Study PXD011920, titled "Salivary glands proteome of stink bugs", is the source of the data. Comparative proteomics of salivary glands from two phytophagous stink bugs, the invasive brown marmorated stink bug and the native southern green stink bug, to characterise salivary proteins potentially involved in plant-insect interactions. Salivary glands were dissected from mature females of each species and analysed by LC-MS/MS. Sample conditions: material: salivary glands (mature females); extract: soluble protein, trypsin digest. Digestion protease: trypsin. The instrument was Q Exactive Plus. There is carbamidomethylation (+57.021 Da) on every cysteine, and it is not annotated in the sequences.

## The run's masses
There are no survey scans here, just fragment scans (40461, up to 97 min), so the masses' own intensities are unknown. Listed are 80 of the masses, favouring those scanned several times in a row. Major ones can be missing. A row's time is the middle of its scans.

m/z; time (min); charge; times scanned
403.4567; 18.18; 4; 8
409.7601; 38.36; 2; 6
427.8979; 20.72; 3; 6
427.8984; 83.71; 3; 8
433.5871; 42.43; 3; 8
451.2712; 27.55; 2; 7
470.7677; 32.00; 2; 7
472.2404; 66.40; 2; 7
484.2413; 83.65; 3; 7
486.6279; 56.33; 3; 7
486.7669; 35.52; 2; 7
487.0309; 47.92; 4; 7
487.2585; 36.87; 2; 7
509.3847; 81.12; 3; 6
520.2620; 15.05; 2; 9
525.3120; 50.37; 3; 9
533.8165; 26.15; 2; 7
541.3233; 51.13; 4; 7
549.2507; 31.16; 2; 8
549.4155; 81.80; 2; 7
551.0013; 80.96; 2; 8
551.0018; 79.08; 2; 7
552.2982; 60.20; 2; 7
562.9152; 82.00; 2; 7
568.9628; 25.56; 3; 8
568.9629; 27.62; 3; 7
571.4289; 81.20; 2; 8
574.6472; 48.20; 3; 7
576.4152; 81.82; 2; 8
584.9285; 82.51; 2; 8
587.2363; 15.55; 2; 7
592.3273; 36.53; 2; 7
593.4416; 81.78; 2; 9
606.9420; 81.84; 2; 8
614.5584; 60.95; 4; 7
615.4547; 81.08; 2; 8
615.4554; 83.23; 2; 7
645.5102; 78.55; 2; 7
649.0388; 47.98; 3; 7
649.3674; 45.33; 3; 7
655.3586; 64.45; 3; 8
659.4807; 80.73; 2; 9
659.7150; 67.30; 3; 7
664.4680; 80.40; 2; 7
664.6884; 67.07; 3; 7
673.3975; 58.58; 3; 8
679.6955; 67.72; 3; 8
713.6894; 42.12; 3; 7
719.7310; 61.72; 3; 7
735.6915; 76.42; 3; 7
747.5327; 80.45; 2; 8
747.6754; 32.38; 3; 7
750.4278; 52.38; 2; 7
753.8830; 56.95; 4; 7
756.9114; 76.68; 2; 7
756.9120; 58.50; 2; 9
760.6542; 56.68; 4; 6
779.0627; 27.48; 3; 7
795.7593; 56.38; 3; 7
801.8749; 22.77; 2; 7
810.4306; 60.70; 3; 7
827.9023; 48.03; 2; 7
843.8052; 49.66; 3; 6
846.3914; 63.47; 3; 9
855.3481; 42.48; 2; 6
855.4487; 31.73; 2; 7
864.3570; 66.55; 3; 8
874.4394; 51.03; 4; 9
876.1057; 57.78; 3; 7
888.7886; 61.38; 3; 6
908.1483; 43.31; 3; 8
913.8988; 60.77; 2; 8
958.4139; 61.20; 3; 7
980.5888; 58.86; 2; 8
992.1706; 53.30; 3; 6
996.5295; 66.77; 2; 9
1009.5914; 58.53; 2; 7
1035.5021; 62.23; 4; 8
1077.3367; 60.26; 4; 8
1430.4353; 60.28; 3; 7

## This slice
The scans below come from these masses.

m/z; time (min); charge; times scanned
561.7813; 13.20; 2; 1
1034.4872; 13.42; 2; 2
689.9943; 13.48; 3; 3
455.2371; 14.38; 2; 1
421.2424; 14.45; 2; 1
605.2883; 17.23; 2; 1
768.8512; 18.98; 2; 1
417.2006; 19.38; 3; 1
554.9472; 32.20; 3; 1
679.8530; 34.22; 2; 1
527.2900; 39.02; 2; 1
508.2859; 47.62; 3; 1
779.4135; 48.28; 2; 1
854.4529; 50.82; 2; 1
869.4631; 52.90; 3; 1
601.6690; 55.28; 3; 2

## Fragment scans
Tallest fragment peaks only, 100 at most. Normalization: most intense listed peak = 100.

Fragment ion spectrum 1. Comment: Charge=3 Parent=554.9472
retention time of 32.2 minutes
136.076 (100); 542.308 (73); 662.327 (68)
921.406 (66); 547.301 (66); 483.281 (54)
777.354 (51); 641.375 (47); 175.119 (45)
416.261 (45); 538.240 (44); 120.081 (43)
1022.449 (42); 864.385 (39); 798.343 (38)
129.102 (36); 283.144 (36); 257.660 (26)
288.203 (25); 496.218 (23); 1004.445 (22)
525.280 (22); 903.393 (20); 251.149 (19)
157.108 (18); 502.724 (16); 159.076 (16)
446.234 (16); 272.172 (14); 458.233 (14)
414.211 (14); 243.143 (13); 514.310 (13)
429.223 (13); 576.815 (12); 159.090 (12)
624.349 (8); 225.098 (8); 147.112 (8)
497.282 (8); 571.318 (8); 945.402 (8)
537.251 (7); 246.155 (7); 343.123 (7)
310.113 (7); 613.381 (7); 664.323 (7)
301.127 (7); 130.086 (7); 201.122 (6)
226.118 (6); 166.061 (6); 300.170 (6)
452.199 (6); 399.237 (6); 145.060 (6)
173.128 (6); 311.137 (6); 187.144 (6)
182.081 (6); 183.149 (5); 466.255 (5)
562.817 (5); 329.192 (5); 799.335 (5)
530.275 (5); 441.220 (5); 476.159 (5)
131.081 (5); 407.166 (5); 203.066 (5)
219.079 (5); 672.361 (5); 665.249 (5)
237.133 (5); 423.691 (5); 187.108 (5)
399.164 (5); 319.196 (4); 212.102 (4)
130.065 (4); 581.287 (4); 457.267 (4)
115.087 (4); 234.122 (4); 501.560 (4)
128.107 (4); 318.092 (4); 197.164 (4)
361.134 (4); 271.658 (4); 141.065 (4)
Marked peaks:
175.119	y1 +R
288.203	y2 +I
416.261	y3 +Q
547.301	y4 +M
662.327	y5 +D
777.354	y6 +D
864.385	y7 +S
921.406	y8 +G
1022.449	y9 +T
243.143	b2 +KN
429.223	b3 +W
542.308	b4 +I
271.658	b4++
641.375	b5 +V
157.108	y1-H2O
399.237	y3-NH3
530.275	y4-NH3
423.691	y7-H2O++
903.393	y8-H2O
452.199	y8-H2O++
1004.445	y9-H2O
502.724	y9-H2O++
226.118	b2-NH3
525.280	b4-NH3
624.349	b5-NH3
514.310	a4
613.381	a5
131.081	internal-TG-CO
141.065	internal-TG-H2O
145.060	internal-GS
159.076	internal-TG
173.128	internal-VT-CO
201.122	internal-VT
203.066	internal-SD
300.170	internal-WI
301.127	internal-NW
318.092	internal-SDD
361.134	internal-TGSD
414.211	internal-NWI
159.090	immonium W
Hits:
1) KNWIVTGSDDMQIR, near certain, 99%

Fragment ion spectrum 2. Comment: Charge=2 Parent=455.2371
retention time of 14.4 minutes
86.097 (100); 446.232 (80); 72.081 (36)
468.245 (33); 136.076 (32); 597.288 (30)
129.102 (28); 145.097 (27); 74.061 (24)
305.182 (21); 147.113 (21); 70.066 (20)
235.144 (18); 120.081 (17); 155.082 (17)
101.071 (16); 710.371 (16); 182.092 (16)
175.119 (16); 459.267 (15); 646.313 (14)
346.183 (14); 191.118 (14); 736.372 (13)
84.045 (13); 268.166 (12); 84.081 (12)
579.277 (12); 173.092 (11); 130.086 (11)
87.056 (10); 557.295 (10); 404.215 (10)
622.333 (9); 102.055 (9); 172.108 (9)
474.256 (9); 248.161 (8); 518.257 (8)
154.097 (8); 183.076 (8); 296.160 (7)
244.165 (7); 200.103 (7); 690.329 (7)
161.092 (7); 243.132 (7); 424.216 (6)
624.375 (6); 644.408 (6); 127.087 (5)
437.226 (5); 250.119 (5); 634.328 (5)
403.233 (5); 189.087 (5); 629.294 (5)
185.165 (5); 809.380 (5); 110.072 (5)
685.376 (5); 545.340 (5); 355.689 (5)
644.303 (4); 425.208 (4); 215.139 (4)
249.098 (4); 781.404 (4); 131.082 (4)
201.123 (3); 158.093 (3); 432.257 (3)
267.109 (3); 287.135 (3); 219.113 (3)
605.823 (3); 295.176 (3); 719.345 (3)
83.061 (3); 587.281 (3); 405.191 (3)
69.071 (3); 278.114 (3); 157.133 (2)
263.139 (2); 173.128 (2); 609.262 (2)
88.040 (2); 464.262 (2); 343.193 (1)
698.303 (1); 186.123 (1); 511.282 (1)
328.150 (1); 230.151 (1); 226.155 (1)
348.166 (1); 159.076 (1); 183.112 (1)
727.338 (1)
Marked peaks:
147.113	y1 +K
248.161	y2 +T
305.182	y3 +G
468.245	y4 +Y
597.288	y5 +E
710.371	y6 +I
355.689	y6++
781.404	y7 +A
200.103	b2 +QA
129.102	y1-H2O
130.086	y1-NH3
230.151	y2-H2O
579.277	y5-H2O
182.092	b2-H2O
183.076	b2-NH3
295.176	b3-H2O
296.160	b3-NH3
424.216	b4-H2O
587.281	b5-H2O
644.303	b6-H2O
101.071	a1
172.108	a2
446.232	precursor-H2O++
131.082	internal-GT-CO
159.076	internal-GT
215.139	internal-IE-CO
243.132	internal-IE
74.061	immonium T
84.045	immonium E-H2O
84.081	immonium K-NH3
86.097	immonium L/I
102.055	immonium E
136.076	immonium Y
Hits:
1) QAIEYGTK, very likely, 90%
2) QALEYGTK, long shot, 5%
These differ only by I and L, which have the same mass.

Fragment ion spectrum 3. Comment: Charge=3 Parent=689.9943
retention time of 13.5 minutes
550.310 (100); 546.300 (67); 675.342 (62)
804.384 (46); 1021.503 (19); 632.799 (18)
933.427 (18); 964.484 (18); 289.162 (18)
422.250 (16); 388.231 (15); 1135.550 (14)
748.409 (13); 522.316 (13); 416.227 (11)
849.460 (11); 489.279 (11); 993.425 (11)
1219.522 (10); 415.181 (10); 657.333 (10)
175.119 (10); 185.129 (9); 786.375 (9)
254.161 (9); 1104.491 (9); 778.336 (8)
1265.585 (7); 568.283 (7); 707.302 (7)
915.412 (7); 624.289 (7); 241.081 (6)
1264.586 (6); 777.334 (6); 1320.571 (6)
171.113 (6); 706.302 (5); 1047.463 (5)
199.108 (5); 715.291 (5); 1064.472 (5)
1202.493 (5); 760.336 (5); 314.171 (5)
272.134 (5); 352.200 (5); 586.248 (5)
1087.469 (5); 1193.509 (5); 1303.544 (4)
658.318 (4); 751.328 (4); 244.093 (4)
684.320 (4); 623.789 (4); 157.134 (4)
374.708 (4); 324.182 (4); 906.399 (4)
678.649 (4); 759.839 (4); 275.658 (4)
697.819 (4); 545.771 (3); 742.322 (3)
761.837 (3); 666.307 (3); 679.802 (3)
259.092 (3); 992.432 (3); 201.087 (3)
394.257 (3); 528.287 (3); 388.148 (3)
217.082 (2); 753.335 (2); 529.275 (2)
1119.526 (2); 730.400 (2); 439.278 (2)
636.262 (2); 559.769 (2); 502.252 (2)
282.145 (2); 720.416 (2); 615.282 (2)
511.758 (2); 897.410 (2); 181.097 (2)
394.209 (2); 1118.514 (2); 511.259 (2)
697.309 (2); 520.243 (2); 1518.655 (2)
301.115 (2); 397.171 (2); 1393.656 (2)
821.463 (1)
Marked peaks:
175.119	y1 +R
289.162	y2 +N
388.231	y3 +V
489.279	y4 +T
546.300	y5 +G
675.342	y6 +E
804.384	y7 +E
933.427	y8 +E
1047.463	y9 +N
1104.491	y10 +G
1219.522	y11 +D
1320.571	y12 +T
1518.655	y14 +PT
759.839	y14++
254.161	b2 +RP
422.250	b4 +PA
550.310	b5 +Q
275.658	b5++
324.182	b6++ +P
748.409	b7 +T
374.708	b7++
849.460	b8 +T
964.484	b9 +D
1021.503	b10 +G
511.259	b10++
1135.550	b11 +N
568.283	b11++
1264.586	b12 +E
632.799	b12++
761.837	b14++ +EE
272.134	y2-NH3
528.287	y5-H2O
529.275	y5-NH3
657.333	y6-H2O
658.318	y6-NH3
786.375	y7-H2O
915.412	y8-H2O
1087.469	y10-NH3
1202.493	y11-NH3
1303.544	y12-NH3
751.328	y14-NH3++
730.400	b7-H2O
416.227	b8-H2O++
502.252	b10-H2O++
1118.514	b11-NH3
559.769	b11-NH3++
623.789	b12-H2O++
624.289	b12-NH3++
753.335	b14-NH3++
394.257	a4
522.316	a5
720.416	a7
821.463	a8
684.320	precursor-NH3+++
171.113	internal-PT-CO
181.097	internal-PT-H2O
199.108	internal-PT
217.082	internal-TD
241.081	internal-EE-H2O
244.093	internal-NE
259.092	internal-EE
301.115	internal-GNE
388.148	internal-TDGN
394.209	internal-PPAQ
415.181	internal-PTTD
586.248	internal-PTTDGN
511.758	b10++ M+1
760.336	y14++ M+1
1119.526	b11-NH3 M+1
1265.585	b12 M+1
Hits:
1) RPPAQPTTDGNEEEGTVNR, near certain, 99%

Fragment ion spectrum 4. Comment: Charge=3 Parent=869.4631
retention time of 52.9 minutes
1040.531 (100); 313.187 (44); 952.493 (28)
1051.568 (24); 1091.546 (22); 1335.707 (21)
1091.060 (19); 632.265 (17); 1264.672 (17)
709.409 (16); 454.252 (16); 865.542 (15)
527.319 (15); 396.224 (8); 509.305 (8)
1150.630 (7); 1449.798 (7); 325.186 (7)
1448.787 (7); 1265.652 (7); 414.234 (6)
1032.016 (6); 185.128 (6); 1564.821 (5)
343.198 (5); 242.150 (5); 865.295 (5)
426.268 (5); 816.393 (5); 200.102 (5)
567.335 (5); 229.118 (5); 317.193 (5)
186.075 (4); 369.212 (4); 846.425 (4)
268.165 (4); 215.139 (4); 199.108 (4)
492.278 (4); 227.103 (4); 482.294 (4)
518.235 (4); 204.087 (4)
Marked peaks:
317.193	y3 +AAR
454.252	y4 +H
567.335	y5 +L
709.409	y7 +AA
952.493	y9 +NE
1051.568	y10 +V
1150.630	y11 +V
1264.672	y12 +N
1335.707	y13 +A
1448.787	y14 +I
1040.531	y21++
1091.060	y22++ +T
185.128	b2 +LA
313.187	b3 +Q
426.268	b4 +L
527.319	b5 +T
1032.016	y21-NH3++
509.305	b5-H2O
199.108	internal-TP
200.102	internal-AQ
215.139	internal-LT
229.118	internal-DI
242.150	internal-QL
325.186	internal-QLT-H2O
343.198	internal-QLT
369.212	internal-LTPG
414.234	internal-AQLT
1449.798	y14 M+1
Hits:
1) LAQLTPGFSGADIANVVNEAALHAAR, near certain, 99%

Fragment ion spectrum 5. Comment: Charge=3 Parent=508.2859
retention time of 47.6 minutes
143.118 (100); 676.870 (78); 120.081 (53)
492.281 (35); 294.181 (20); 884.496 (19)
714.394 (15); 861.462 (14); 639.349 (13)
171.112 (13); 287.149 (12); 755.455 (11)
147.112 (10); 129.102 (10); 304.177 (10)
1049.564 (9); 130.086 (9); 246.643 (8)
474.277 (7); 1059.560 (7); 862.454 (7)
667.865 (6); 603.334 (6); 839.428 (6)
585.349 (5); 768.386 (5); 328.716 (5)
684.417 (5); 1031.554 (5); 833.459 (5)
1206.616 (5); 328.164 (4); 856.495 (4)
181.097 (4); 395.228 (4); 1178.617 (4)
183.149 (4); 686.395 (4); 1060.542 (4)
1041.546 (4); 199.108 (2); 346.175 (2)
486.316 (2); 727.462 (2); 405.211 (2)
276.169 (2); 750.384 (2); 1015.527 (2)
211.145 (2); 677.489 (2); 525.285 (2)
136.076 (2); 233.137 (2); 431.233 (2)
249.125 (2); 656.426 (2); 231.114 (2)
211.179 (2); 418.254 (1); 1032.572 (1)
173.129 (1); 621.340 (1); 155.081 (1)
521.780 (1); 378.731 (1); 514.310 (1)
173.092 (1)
Marked peaks:
147.112	y1 +K
294.181	y2 +F
395.228	y3 +T
492.281	y4 +P
246.643	y4++
639.349	y5 +F
768.386	y6 +E
839.428	y7 +A
1049.564	y9 +PL
525.285	y9++
603.334	y10++ +R
676.870	y11++ +F
171.112	b2 +GI
474.277	b4 +FR
684.417	b6 +PL
755.455	b7 +A
884.496	b8 +E
129.102	y1-H2O
130.086	y1-NH3
276.169	y2-H2O
621.340	y5-H2O
750.384	y6-H2O
667.865	y11-H2O++
143.118	a2
656.426	a6
727.462	a7
181.097	internal-PT-H2O
183.149	internal-PL-CO
199.108	internal-PT
211.145	internal-PL
231.114	internal-TF-H2O
249.125	internal-TF
304.177	internal-FR
328.164	internal-FPT-H2O
346.175	internal-FPT
514.310	internal-IFRP
120.081	immonium F
Hits:
1) GIFRPLAEFPTFK, near certain, 99%

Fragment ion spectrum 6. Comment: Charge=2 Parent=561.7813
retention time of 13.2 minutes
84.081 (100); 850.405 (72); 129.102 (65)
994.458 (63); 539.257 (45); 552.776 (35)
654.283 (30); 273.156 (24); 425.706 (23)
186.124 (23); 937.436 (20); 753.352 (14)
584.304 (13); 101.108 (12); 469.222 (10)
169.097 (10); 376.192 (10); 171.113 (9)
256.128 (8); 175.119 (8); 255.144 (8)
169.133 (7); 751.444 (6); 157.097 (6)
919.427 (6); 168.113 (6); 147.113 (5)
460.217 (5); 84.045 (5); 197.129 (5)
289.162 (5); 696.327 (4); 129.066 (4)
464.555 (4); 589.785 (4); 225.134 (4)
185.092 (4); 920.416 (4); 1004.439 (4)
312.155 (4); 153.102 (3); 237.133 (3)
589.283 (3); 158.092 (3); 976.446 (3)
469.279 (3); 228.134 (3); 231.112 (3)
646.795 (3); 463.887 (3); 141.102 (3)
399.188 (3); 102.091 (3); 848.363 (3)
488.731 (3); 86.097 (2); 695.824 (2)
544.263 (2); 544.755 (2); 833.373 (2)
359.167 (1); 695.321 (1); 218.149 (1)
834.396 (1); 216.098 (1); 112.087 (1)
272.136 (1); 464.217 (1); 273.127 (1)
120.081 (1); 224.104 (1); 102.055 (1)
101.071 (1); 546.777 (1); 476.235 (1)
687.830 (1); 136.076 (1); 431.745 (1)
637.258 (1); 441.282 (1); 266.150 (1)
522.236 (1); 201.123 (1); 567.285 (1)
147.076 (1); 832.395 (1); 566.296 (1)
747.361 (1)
Marked peaks:
175.119	y1 +R
289.162	y3 +GG
376.192	y4 +S
539.257	y5 +Y
654.283	y6 +D
753.352	y7 +V
850.405	y8 +P
425.706	y8++
937.436	y9 +S
469.222	y9++
994.458	y10 +G
186.124	b2 +KG
273.156	b3 +S
469.279	b5 +PV
584.304	b6 +D
747.361	b7 +Y
834.396	b8 +S
158.092	y1-NH3
272.136	y3-NH3
359.167	y4-NH3
522.236	y5-NH3
637.258	y6-NH3
832.395	y8-H2O
833.373	y8-NH3
919.427	y9-H2O
920.416	y9-NH3
460.217	y9-H2O++
976.446	y10-H2O
488.731	y10-H2O++
168.113	b2-H2O
169.097	b2-NH3
255.144	b3-H2O
256.128	b3-NH3
566.296	b6-H2O
101.108	a1
441.282	a5
552.776	precursor-H2O++
157.097	internal-SP-CO
169.133	internal-PV-CO
185.092	internal-SP
197.129	internal-PV
312.155	internal-PVD
399.188	internal-SPVD
84.081	immonium K-NH3
112.087	immonium R-NH3
136.076	immonium Y
Hits:
1) KGSPVDYSGGR, near certain, 99%

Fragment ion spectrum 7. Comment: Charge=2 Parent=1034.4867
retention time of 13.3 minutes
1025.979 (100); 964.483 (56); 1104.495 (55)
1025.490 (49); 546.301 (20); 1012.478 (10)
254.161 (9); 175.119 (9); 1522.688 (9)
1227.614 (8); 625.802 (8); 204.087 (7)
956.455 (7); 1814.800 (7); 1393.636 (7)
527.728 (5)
The same neutral mass as scan 3, in a different charge state and at about the same time. The peaks in common include that scan's b2, b9, y1, y5 and y10.
Marked peaks:
175.119	y1 +R
546.301	y5
1104.495	y10
1814.800	y17
956.455	y18++ +P
254.161	b2 +RP
964.483	b9
1393.636	b13
1522.688	b14 +E
1025.490	precursor-H2O++
1025.979	precursor-NH3++
Hits:
1) RPPAQPTTDGNEEEGTVNR, very likely, 90%

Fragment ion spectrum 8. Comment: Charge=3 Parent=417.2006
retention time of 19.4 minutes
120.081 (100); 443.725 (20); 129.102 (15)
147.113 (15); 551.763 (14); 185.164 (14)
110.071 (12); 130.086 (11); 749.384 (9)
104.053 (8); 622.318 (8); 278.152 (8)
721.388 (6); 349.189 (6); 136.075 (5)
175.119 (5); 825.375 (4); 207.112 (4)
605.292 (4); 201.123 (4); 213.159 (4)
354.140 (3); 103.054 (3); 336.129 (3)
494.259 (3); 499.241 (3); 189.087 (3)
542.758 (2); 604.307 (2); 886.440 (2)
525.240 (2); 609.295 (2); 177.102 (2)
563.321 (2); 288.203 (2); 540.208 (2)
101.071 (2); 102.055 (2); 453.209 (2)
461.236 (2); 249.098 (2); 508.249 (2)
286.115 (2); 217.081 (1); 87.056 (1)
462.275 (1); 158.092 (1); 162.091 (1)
Marked peaks:
147.113	y1 +K
278.152	y2 +M
349.189	y3 +A
462.275	y4 +L
563.321	y5 +T
749.384	y7 +GE
886.440	y8 +H
443.725	y8++
508.249	y9++ +E
551.763	y10++ +S
129.102	y1-H2O
130.086	y1-NH3
499.241	y9-H2O++
542.758	y10-H2O++
207.112	a2
189.087	internal-SE-CO
217.081	internal-SE
336.129	internal-SEH-H2O
354.140	internal-SEH
102.055	immonium E
104.053	immonium M
110.071	immonium H
120.081	immonium F
Hits:
1) FSEHGETLAMK, near certain, 99%

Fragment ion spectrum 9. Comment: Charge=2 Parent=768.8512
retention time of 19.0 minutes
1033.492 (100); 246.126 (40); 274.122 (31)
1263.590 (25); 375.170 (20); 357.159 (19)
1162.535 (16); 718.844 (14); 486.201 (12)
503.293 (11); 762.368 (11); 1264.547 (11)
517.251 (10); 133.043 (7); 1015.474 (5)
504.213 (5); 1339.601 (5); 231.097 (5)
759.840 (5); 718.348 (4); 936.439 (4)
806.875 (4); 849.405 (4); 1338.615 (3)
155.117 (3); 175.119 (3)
Marked peaks:
175.119	y1 +R
503.293	y5
762.368	y8 +GSD
849.405	y9 +S
936.439	y10 +S
1033.492	y11 +P
517.251	y11++
1162.535	y12 +E
1263.590	y13 +T
274.122	b2 +CL
375.170	b3 +T
504.213	b4 +E
1015.474	y11-H2O
357.159	b3-H2O
486.201	b4-H2O
133.043	a1
246.126	a2
759.840	precursor-H2O++
231.097	internal-TE
Hits:
1) CLTEPSSGSDAGSIR, near certain, 99%

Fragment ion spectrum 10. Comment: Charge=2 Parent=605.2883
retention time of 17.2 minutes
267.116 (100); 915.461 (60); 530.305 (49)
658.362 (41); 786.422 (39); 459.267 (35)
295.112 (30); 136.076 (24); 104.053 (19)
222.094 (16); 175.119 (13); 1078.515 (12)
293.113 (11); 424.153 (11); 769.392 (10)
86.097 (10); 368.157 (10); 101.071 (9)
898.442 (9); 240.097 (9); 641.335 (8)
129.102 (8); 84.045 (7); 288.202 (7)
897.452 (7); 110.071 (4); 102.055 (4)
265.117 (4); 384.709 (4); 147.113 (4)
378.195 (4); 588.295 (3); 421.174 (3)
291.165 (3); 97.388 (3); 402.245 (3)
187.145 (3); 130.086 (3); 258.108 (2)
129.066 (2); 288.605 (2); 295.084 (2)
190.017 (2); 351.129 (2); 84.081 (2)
Marked peaks:
175.119	y1 +R
288.202	y2 +L
402.245	y3 +N
459.267	y4 +G
530.305	y5 +A
658.362	y6 +Q
786.422	y7 +Q
915.461	y8 +E
295.112	b2 +MY
424.153	b3 +E
641.335	y6-NH3
769.392	y7-NH3
897.452	y8-H2O
898.442	y8-NH3
267.116	a2
129.066	internal-AG
240.097	internal-EQ-H2O
258.108	internal-EQ
265.117	internal-YE-CO
293.113	internal-YE
421.174	internal-YEQ
84.045	immonium E-H2O
86.097	immonium L/I
101.071	immonium Q
102.055	immonium E
104.053	immonium M
136.076	immonium Y
Hits:
1) MYEQQAGNLR, near certain, 99%

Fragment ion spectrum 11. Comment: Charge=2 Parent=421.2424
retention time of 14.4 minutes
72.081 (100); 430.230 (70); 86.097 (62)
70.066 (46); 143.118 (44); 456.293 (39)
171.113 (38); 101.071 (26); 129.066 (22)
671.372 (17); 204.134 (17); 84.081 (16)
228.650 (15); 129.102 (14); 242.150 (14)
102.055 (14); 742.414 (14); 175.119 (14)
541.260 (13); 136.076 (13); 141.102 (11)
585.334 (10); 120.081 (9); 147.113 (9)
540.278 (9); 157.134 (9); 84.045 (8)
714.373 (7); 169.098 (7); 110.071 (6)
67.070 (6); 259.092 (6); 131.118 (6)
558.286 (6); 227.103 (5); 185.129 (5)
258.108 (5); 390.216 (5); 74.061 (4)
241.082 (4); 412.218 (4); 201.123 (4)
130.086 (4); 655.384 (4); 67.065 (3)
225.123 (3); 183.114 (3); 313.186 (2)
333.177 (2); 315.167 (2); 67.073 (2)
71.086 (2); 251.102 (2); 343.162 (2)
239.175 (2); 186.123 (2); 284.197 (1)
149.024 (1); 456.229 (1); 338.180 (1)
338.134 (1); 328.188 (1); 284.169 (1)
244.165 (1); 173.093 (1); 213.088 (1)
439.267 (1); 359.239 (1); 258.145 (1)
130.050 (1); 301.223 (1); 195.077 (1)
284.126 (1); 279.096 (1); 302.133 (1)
Marked peaks:
147.113	y1 +K
204.134	y2 +G
333.177	y3 +E
430.230	y4 +P
558.286	y5 +Q
671.372	y6 +L
742.414	y7 +A
171.113	b2 +VA
284.197	b3 +L
129.102	y1-H2O
130.086	y1-NH3
186.123	y2-H2O
315.167	y3-H2O
412.218	y4-H2O
540.278	y5-H2O
541.260	y5-NH3
143.118	a2
157.134	internal-AL-CO
185.129	internal-AL
227.103	internal-PE
242.150	internal-LQ
284.126	internal-PEG
313.186	internal-ALQ
70.066	immonium P
72.081	immonium V
84.045	immonium E-H2O
84.081	immonium K-NH3
86.097	immonium L/I
101.071	immonium Q
102.055	immonium E
Hits:
1) VALQPEGK, near certain, 99%

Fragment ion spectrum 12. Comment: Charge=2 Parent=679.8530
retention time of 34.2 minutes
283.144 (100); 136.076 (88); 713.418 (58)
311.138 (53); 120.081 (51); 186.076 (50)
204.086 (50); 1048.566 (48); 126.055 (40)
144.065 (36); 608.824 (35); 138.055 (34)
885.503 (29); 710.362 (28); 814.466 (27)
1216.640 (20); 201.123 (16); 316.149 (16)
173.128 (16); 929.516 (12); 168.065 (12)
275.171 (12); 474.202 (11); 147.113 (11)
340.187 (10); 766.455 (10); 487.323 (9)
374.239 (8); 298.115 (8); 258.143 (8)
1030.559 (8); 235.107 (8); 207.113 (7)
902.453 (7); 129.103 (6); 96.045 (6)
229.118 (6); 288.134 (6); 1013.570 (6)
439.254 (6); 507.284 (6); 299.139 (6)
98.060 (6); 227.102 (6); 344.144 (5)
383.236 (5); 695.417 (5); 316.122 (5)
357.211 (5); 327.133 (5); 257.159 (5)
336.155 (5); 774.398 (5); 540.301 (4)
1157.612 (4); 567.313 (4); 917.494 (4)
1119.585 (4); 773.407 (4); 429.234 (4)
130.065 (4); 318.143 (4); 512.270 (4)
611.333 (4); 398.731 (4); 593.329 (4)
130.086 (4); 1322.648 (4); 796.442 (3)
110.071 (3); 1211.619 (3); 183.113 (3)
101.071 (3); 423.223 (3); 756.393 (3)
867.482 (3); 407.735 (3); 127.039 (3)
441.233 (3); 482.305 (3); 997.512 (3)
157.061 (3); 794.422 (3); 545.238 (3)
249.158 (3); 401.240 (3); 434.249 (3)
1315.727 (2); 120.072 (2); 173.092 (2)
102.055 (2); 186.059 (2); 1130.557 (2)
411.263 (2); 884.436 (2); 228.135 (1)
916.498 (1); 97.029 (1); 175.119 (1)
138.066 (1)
Marked peaks:
147.113	y1 +K
275.171	y2 +Q
374.239	y3 +V
487.323	y4 +L
713.418	y6 +PE
357.211	y6++
814.466	y7 +T
407.735	y7++
885.503	y8 +A
1048.566	y9 +Y
1211.619	y10 +Y
311.138	b2 +FY
474.202	b3 +Y
545.238	b4 +A
129.103	y1-H2O
130.086	y1-NH3
257.159	y2-H2O
258.143	y2-NH3
398.731	y7-H2O++
434.249	y8-H2O++
1030.559	y9-H2O
283.144	a2
173.092	internal-AT
207.113	internal-YA-CO
227.102	internal-PE
228.135	internal-VQ
235.107	internal-YA
299.139	internal-YY-CO
318.143	internal-YAT-H2O
327.133	internal-YY
336.155	internal-YAT
340.187	internal-PEL
439.254	internal-PELV
441.233	internal-TPEL
567.313	internal-PELVQ
101.071	immonium Q
102.055	immonium E
120.081	immonium F
136.076	immonium Y
Hits:
1) FYYATPELVQK, near certain, 99%

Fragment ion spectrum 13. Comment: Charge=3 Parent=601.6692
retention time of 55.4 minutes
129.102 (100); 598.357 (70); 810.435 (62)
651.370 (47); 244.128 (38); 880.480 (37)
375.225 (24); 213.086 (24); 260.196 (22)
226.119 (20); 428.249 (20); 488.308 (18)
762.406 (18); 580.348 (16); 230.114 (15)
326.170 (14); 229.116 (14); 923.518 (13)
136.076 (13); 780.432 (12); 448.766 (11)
Marked peaks:
260.196	y2 +KL
375.225	y3 +D
488.308	y4 +L
651.370	y5 +Y
880.480	y7 +TQ
428.249	b4
598.357	b6 +GL
810.435	b8 +PD
923.518	b9 +L
762.406	y6-NH3
580.348	b6-H2O
213.086	internal-PD
229.116	internal-DL
230.114	internal-TQ
244.128	internal-DK
326.170	internal-LPD
136.076	immonium Y
Hits:
1) GLKEGLPDLTQYLDKL, near certain, 99%

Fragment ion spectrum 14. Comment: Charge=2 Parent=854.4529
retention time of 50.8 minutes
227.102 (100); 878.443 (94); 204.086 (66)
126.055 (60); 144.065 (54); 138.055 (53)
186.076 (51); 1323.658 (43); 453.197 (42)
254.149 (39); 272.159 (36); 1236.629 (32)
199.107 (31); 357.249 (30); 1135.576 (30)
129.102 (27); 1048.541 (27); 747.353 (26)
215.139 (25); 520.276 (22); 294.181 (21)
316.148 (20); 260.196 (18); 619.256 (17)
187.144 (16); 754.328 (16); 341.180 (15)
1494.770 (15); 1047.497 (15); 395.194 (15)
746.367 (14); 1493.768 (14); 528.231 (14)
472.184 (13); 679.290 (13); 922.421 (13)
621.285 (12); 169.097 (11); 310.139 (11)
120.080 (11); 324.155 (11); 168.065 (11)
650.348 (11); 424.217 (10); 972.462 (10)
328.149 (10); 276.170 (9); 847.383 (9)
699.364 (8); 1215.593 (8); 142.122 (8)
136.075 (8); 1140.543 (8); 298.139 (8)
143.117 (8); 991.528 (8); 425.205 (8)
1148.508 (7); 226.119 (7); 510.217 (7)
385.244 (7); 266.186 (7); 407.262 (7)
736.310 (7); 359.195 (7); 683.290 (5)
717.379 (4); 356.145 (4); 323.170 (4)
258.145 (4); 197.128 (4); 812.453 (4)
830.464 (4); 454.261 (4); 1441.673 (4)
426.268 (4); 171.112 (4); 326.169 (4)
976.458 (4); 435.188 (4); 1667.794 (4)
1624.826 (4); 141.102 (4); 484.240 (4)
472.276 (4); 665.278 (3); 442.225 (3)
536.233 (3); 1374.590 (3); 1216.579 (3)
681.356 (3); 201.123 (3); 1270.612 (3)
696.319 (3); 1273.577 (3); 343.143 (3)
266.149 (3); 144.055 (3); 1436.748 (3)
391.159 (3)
Marked peaks:
260.196	y2 +KL
407.262	y3 +F
650.348	y5 +NE
878.443	y7 +PM
991.528	y8 +L
1048.541	y9 +G
1135.576	y10 +S
1236.629	y11 +T
1323.658	y12 +S
1436.748	y13 +L
1493.768	y14 +G
215.139	b2 +IT
272.159	b3 +G
385.244	b4 +L
472.276	b5 +S
717.379	b8 +TSG
830.464	b9 +L
197.128	b2-H2O
254.149	b3-H2O
454.261	b5-H2O
699.364	b8-H2O
812.453	b9-H2O
187.144	a2
357.249	a4
258.145	internal-GLS
343.143	internal-PMN
359.195	internal-TGLS
391.159	internal-NEF
472.184	internal-PMNE
619.256	internal-PMNEF
747.353	internal-PMNEFK
120.080	immonium F
1494.770	y14 M+1
Hits:
1) ITGLSTSGLPMNEFKL, near certain, 99%

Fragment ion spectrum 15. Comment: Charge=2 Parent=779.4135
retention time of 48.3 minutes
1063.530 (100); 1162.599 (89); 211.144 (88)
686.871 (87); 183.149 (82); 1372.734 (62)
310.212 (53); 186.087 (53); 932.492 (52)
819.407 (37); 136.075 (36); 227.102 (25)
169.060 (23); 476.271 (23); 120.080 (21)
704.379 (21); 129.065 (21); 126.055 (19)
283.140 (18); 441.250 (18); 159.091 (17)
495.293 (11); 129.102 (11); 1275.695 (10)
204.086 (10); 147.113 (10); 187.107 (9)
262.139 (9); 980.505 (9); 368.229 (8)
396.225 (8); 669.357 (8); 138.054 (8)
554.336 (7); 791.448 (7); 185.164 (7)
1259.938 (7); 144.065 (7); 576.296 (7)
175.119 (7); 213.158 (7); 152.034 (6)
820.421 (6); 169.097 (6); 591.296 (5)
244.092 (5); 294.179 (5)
Marked peaks:
147.113	y1 +K
262.139	y2 +D
476.271	y4 +TI
591.296	y5 +D
704.379	y6 +L
819.407	y7 +D
932.492	y8 +L
1063.530	y9 +M
1162.599	y10 +V
1275.695	y11 +L
1372.734	y12 +P
686.871	y12++
186.087	b2 +GQ
283.140	b3 +P
396.225	b4 +L
495.293	b5 +V
129.102	y1-H2O
169.060	b2-NH3
368.229	a4
183.149	internal-PL-CO
185.164	internal-LV-CO
211.144	internal-PL
213.158	internal-LV
310.212	internal-PLV
441.250	internal-PLVM
554.336	internal-PLVML
Hits:
1) GQPLVMLDLDTIDK, near certain, 99%

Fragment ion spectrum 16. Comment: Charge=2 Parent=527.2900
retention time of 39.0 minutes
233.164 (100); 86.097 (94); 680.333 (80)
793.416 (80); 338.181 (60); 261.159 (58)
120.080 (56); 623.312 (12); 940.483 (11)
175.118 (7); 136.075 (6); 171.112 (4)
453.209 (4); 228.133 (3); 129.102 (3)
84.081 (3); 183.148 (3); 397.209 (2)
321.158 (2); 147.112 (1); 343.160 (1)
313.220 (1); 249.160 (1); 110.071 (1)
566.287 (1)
Marked peaks:
175.118	y1 +R
338.181	y2 +Y
453.209	y3 +D
566.287	y4 +L
623.312	y5 +G
680.333	y6 +G
793.416	y7 +I
397.209	y7++
940.483	y8 +F
261.159	b2 +LF
321.158	y2-NH3
233.164	a2
171.112	internal-IG
228.133	internal-IGG
343.160	internal-GGLD
86.097	immonium L/I
120.080	immonium F
136.075	immonium Y
Hits:
1) LFIGGLDYR, likely, 75%
2) IFIGGLDYR, long shot, 25%
These differ only by I and L, which have the same mass.

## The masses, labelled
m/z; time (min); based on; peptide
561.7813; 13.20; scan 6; KGSPVDYSGGR
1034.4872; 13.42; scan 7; RPPAQPTTDGNEEEGTVNR
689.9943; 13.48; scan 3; RPPAQPTTDGNEEEGTVNR
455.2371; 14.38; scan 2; QAIEYGTK
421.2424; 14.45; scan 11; VALQPEGK
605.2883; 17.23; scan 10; MYEQQAGNLR
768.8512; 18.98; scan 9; CLTEPSSGSDAGSIR
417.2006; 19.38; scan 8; FSEHGETLAMK
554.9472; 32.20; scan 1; KNWIVTGSDDMQIR
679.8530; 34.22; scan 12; FYYATPELVQK
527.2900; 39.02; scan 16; LFIGGLDYR (I or L uncertain)
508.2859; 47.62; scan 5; GIFRPLAEFPTFK
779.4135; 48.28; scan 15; GQPLVMLDLDTIDK
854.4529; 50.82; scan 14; ITGLSTSGLPMNEFKL
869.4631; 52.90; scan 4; LAQLTPGFSGADIANVVNEAALHAAR
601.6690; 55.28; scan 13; GLKEGLPDLTQYLDKL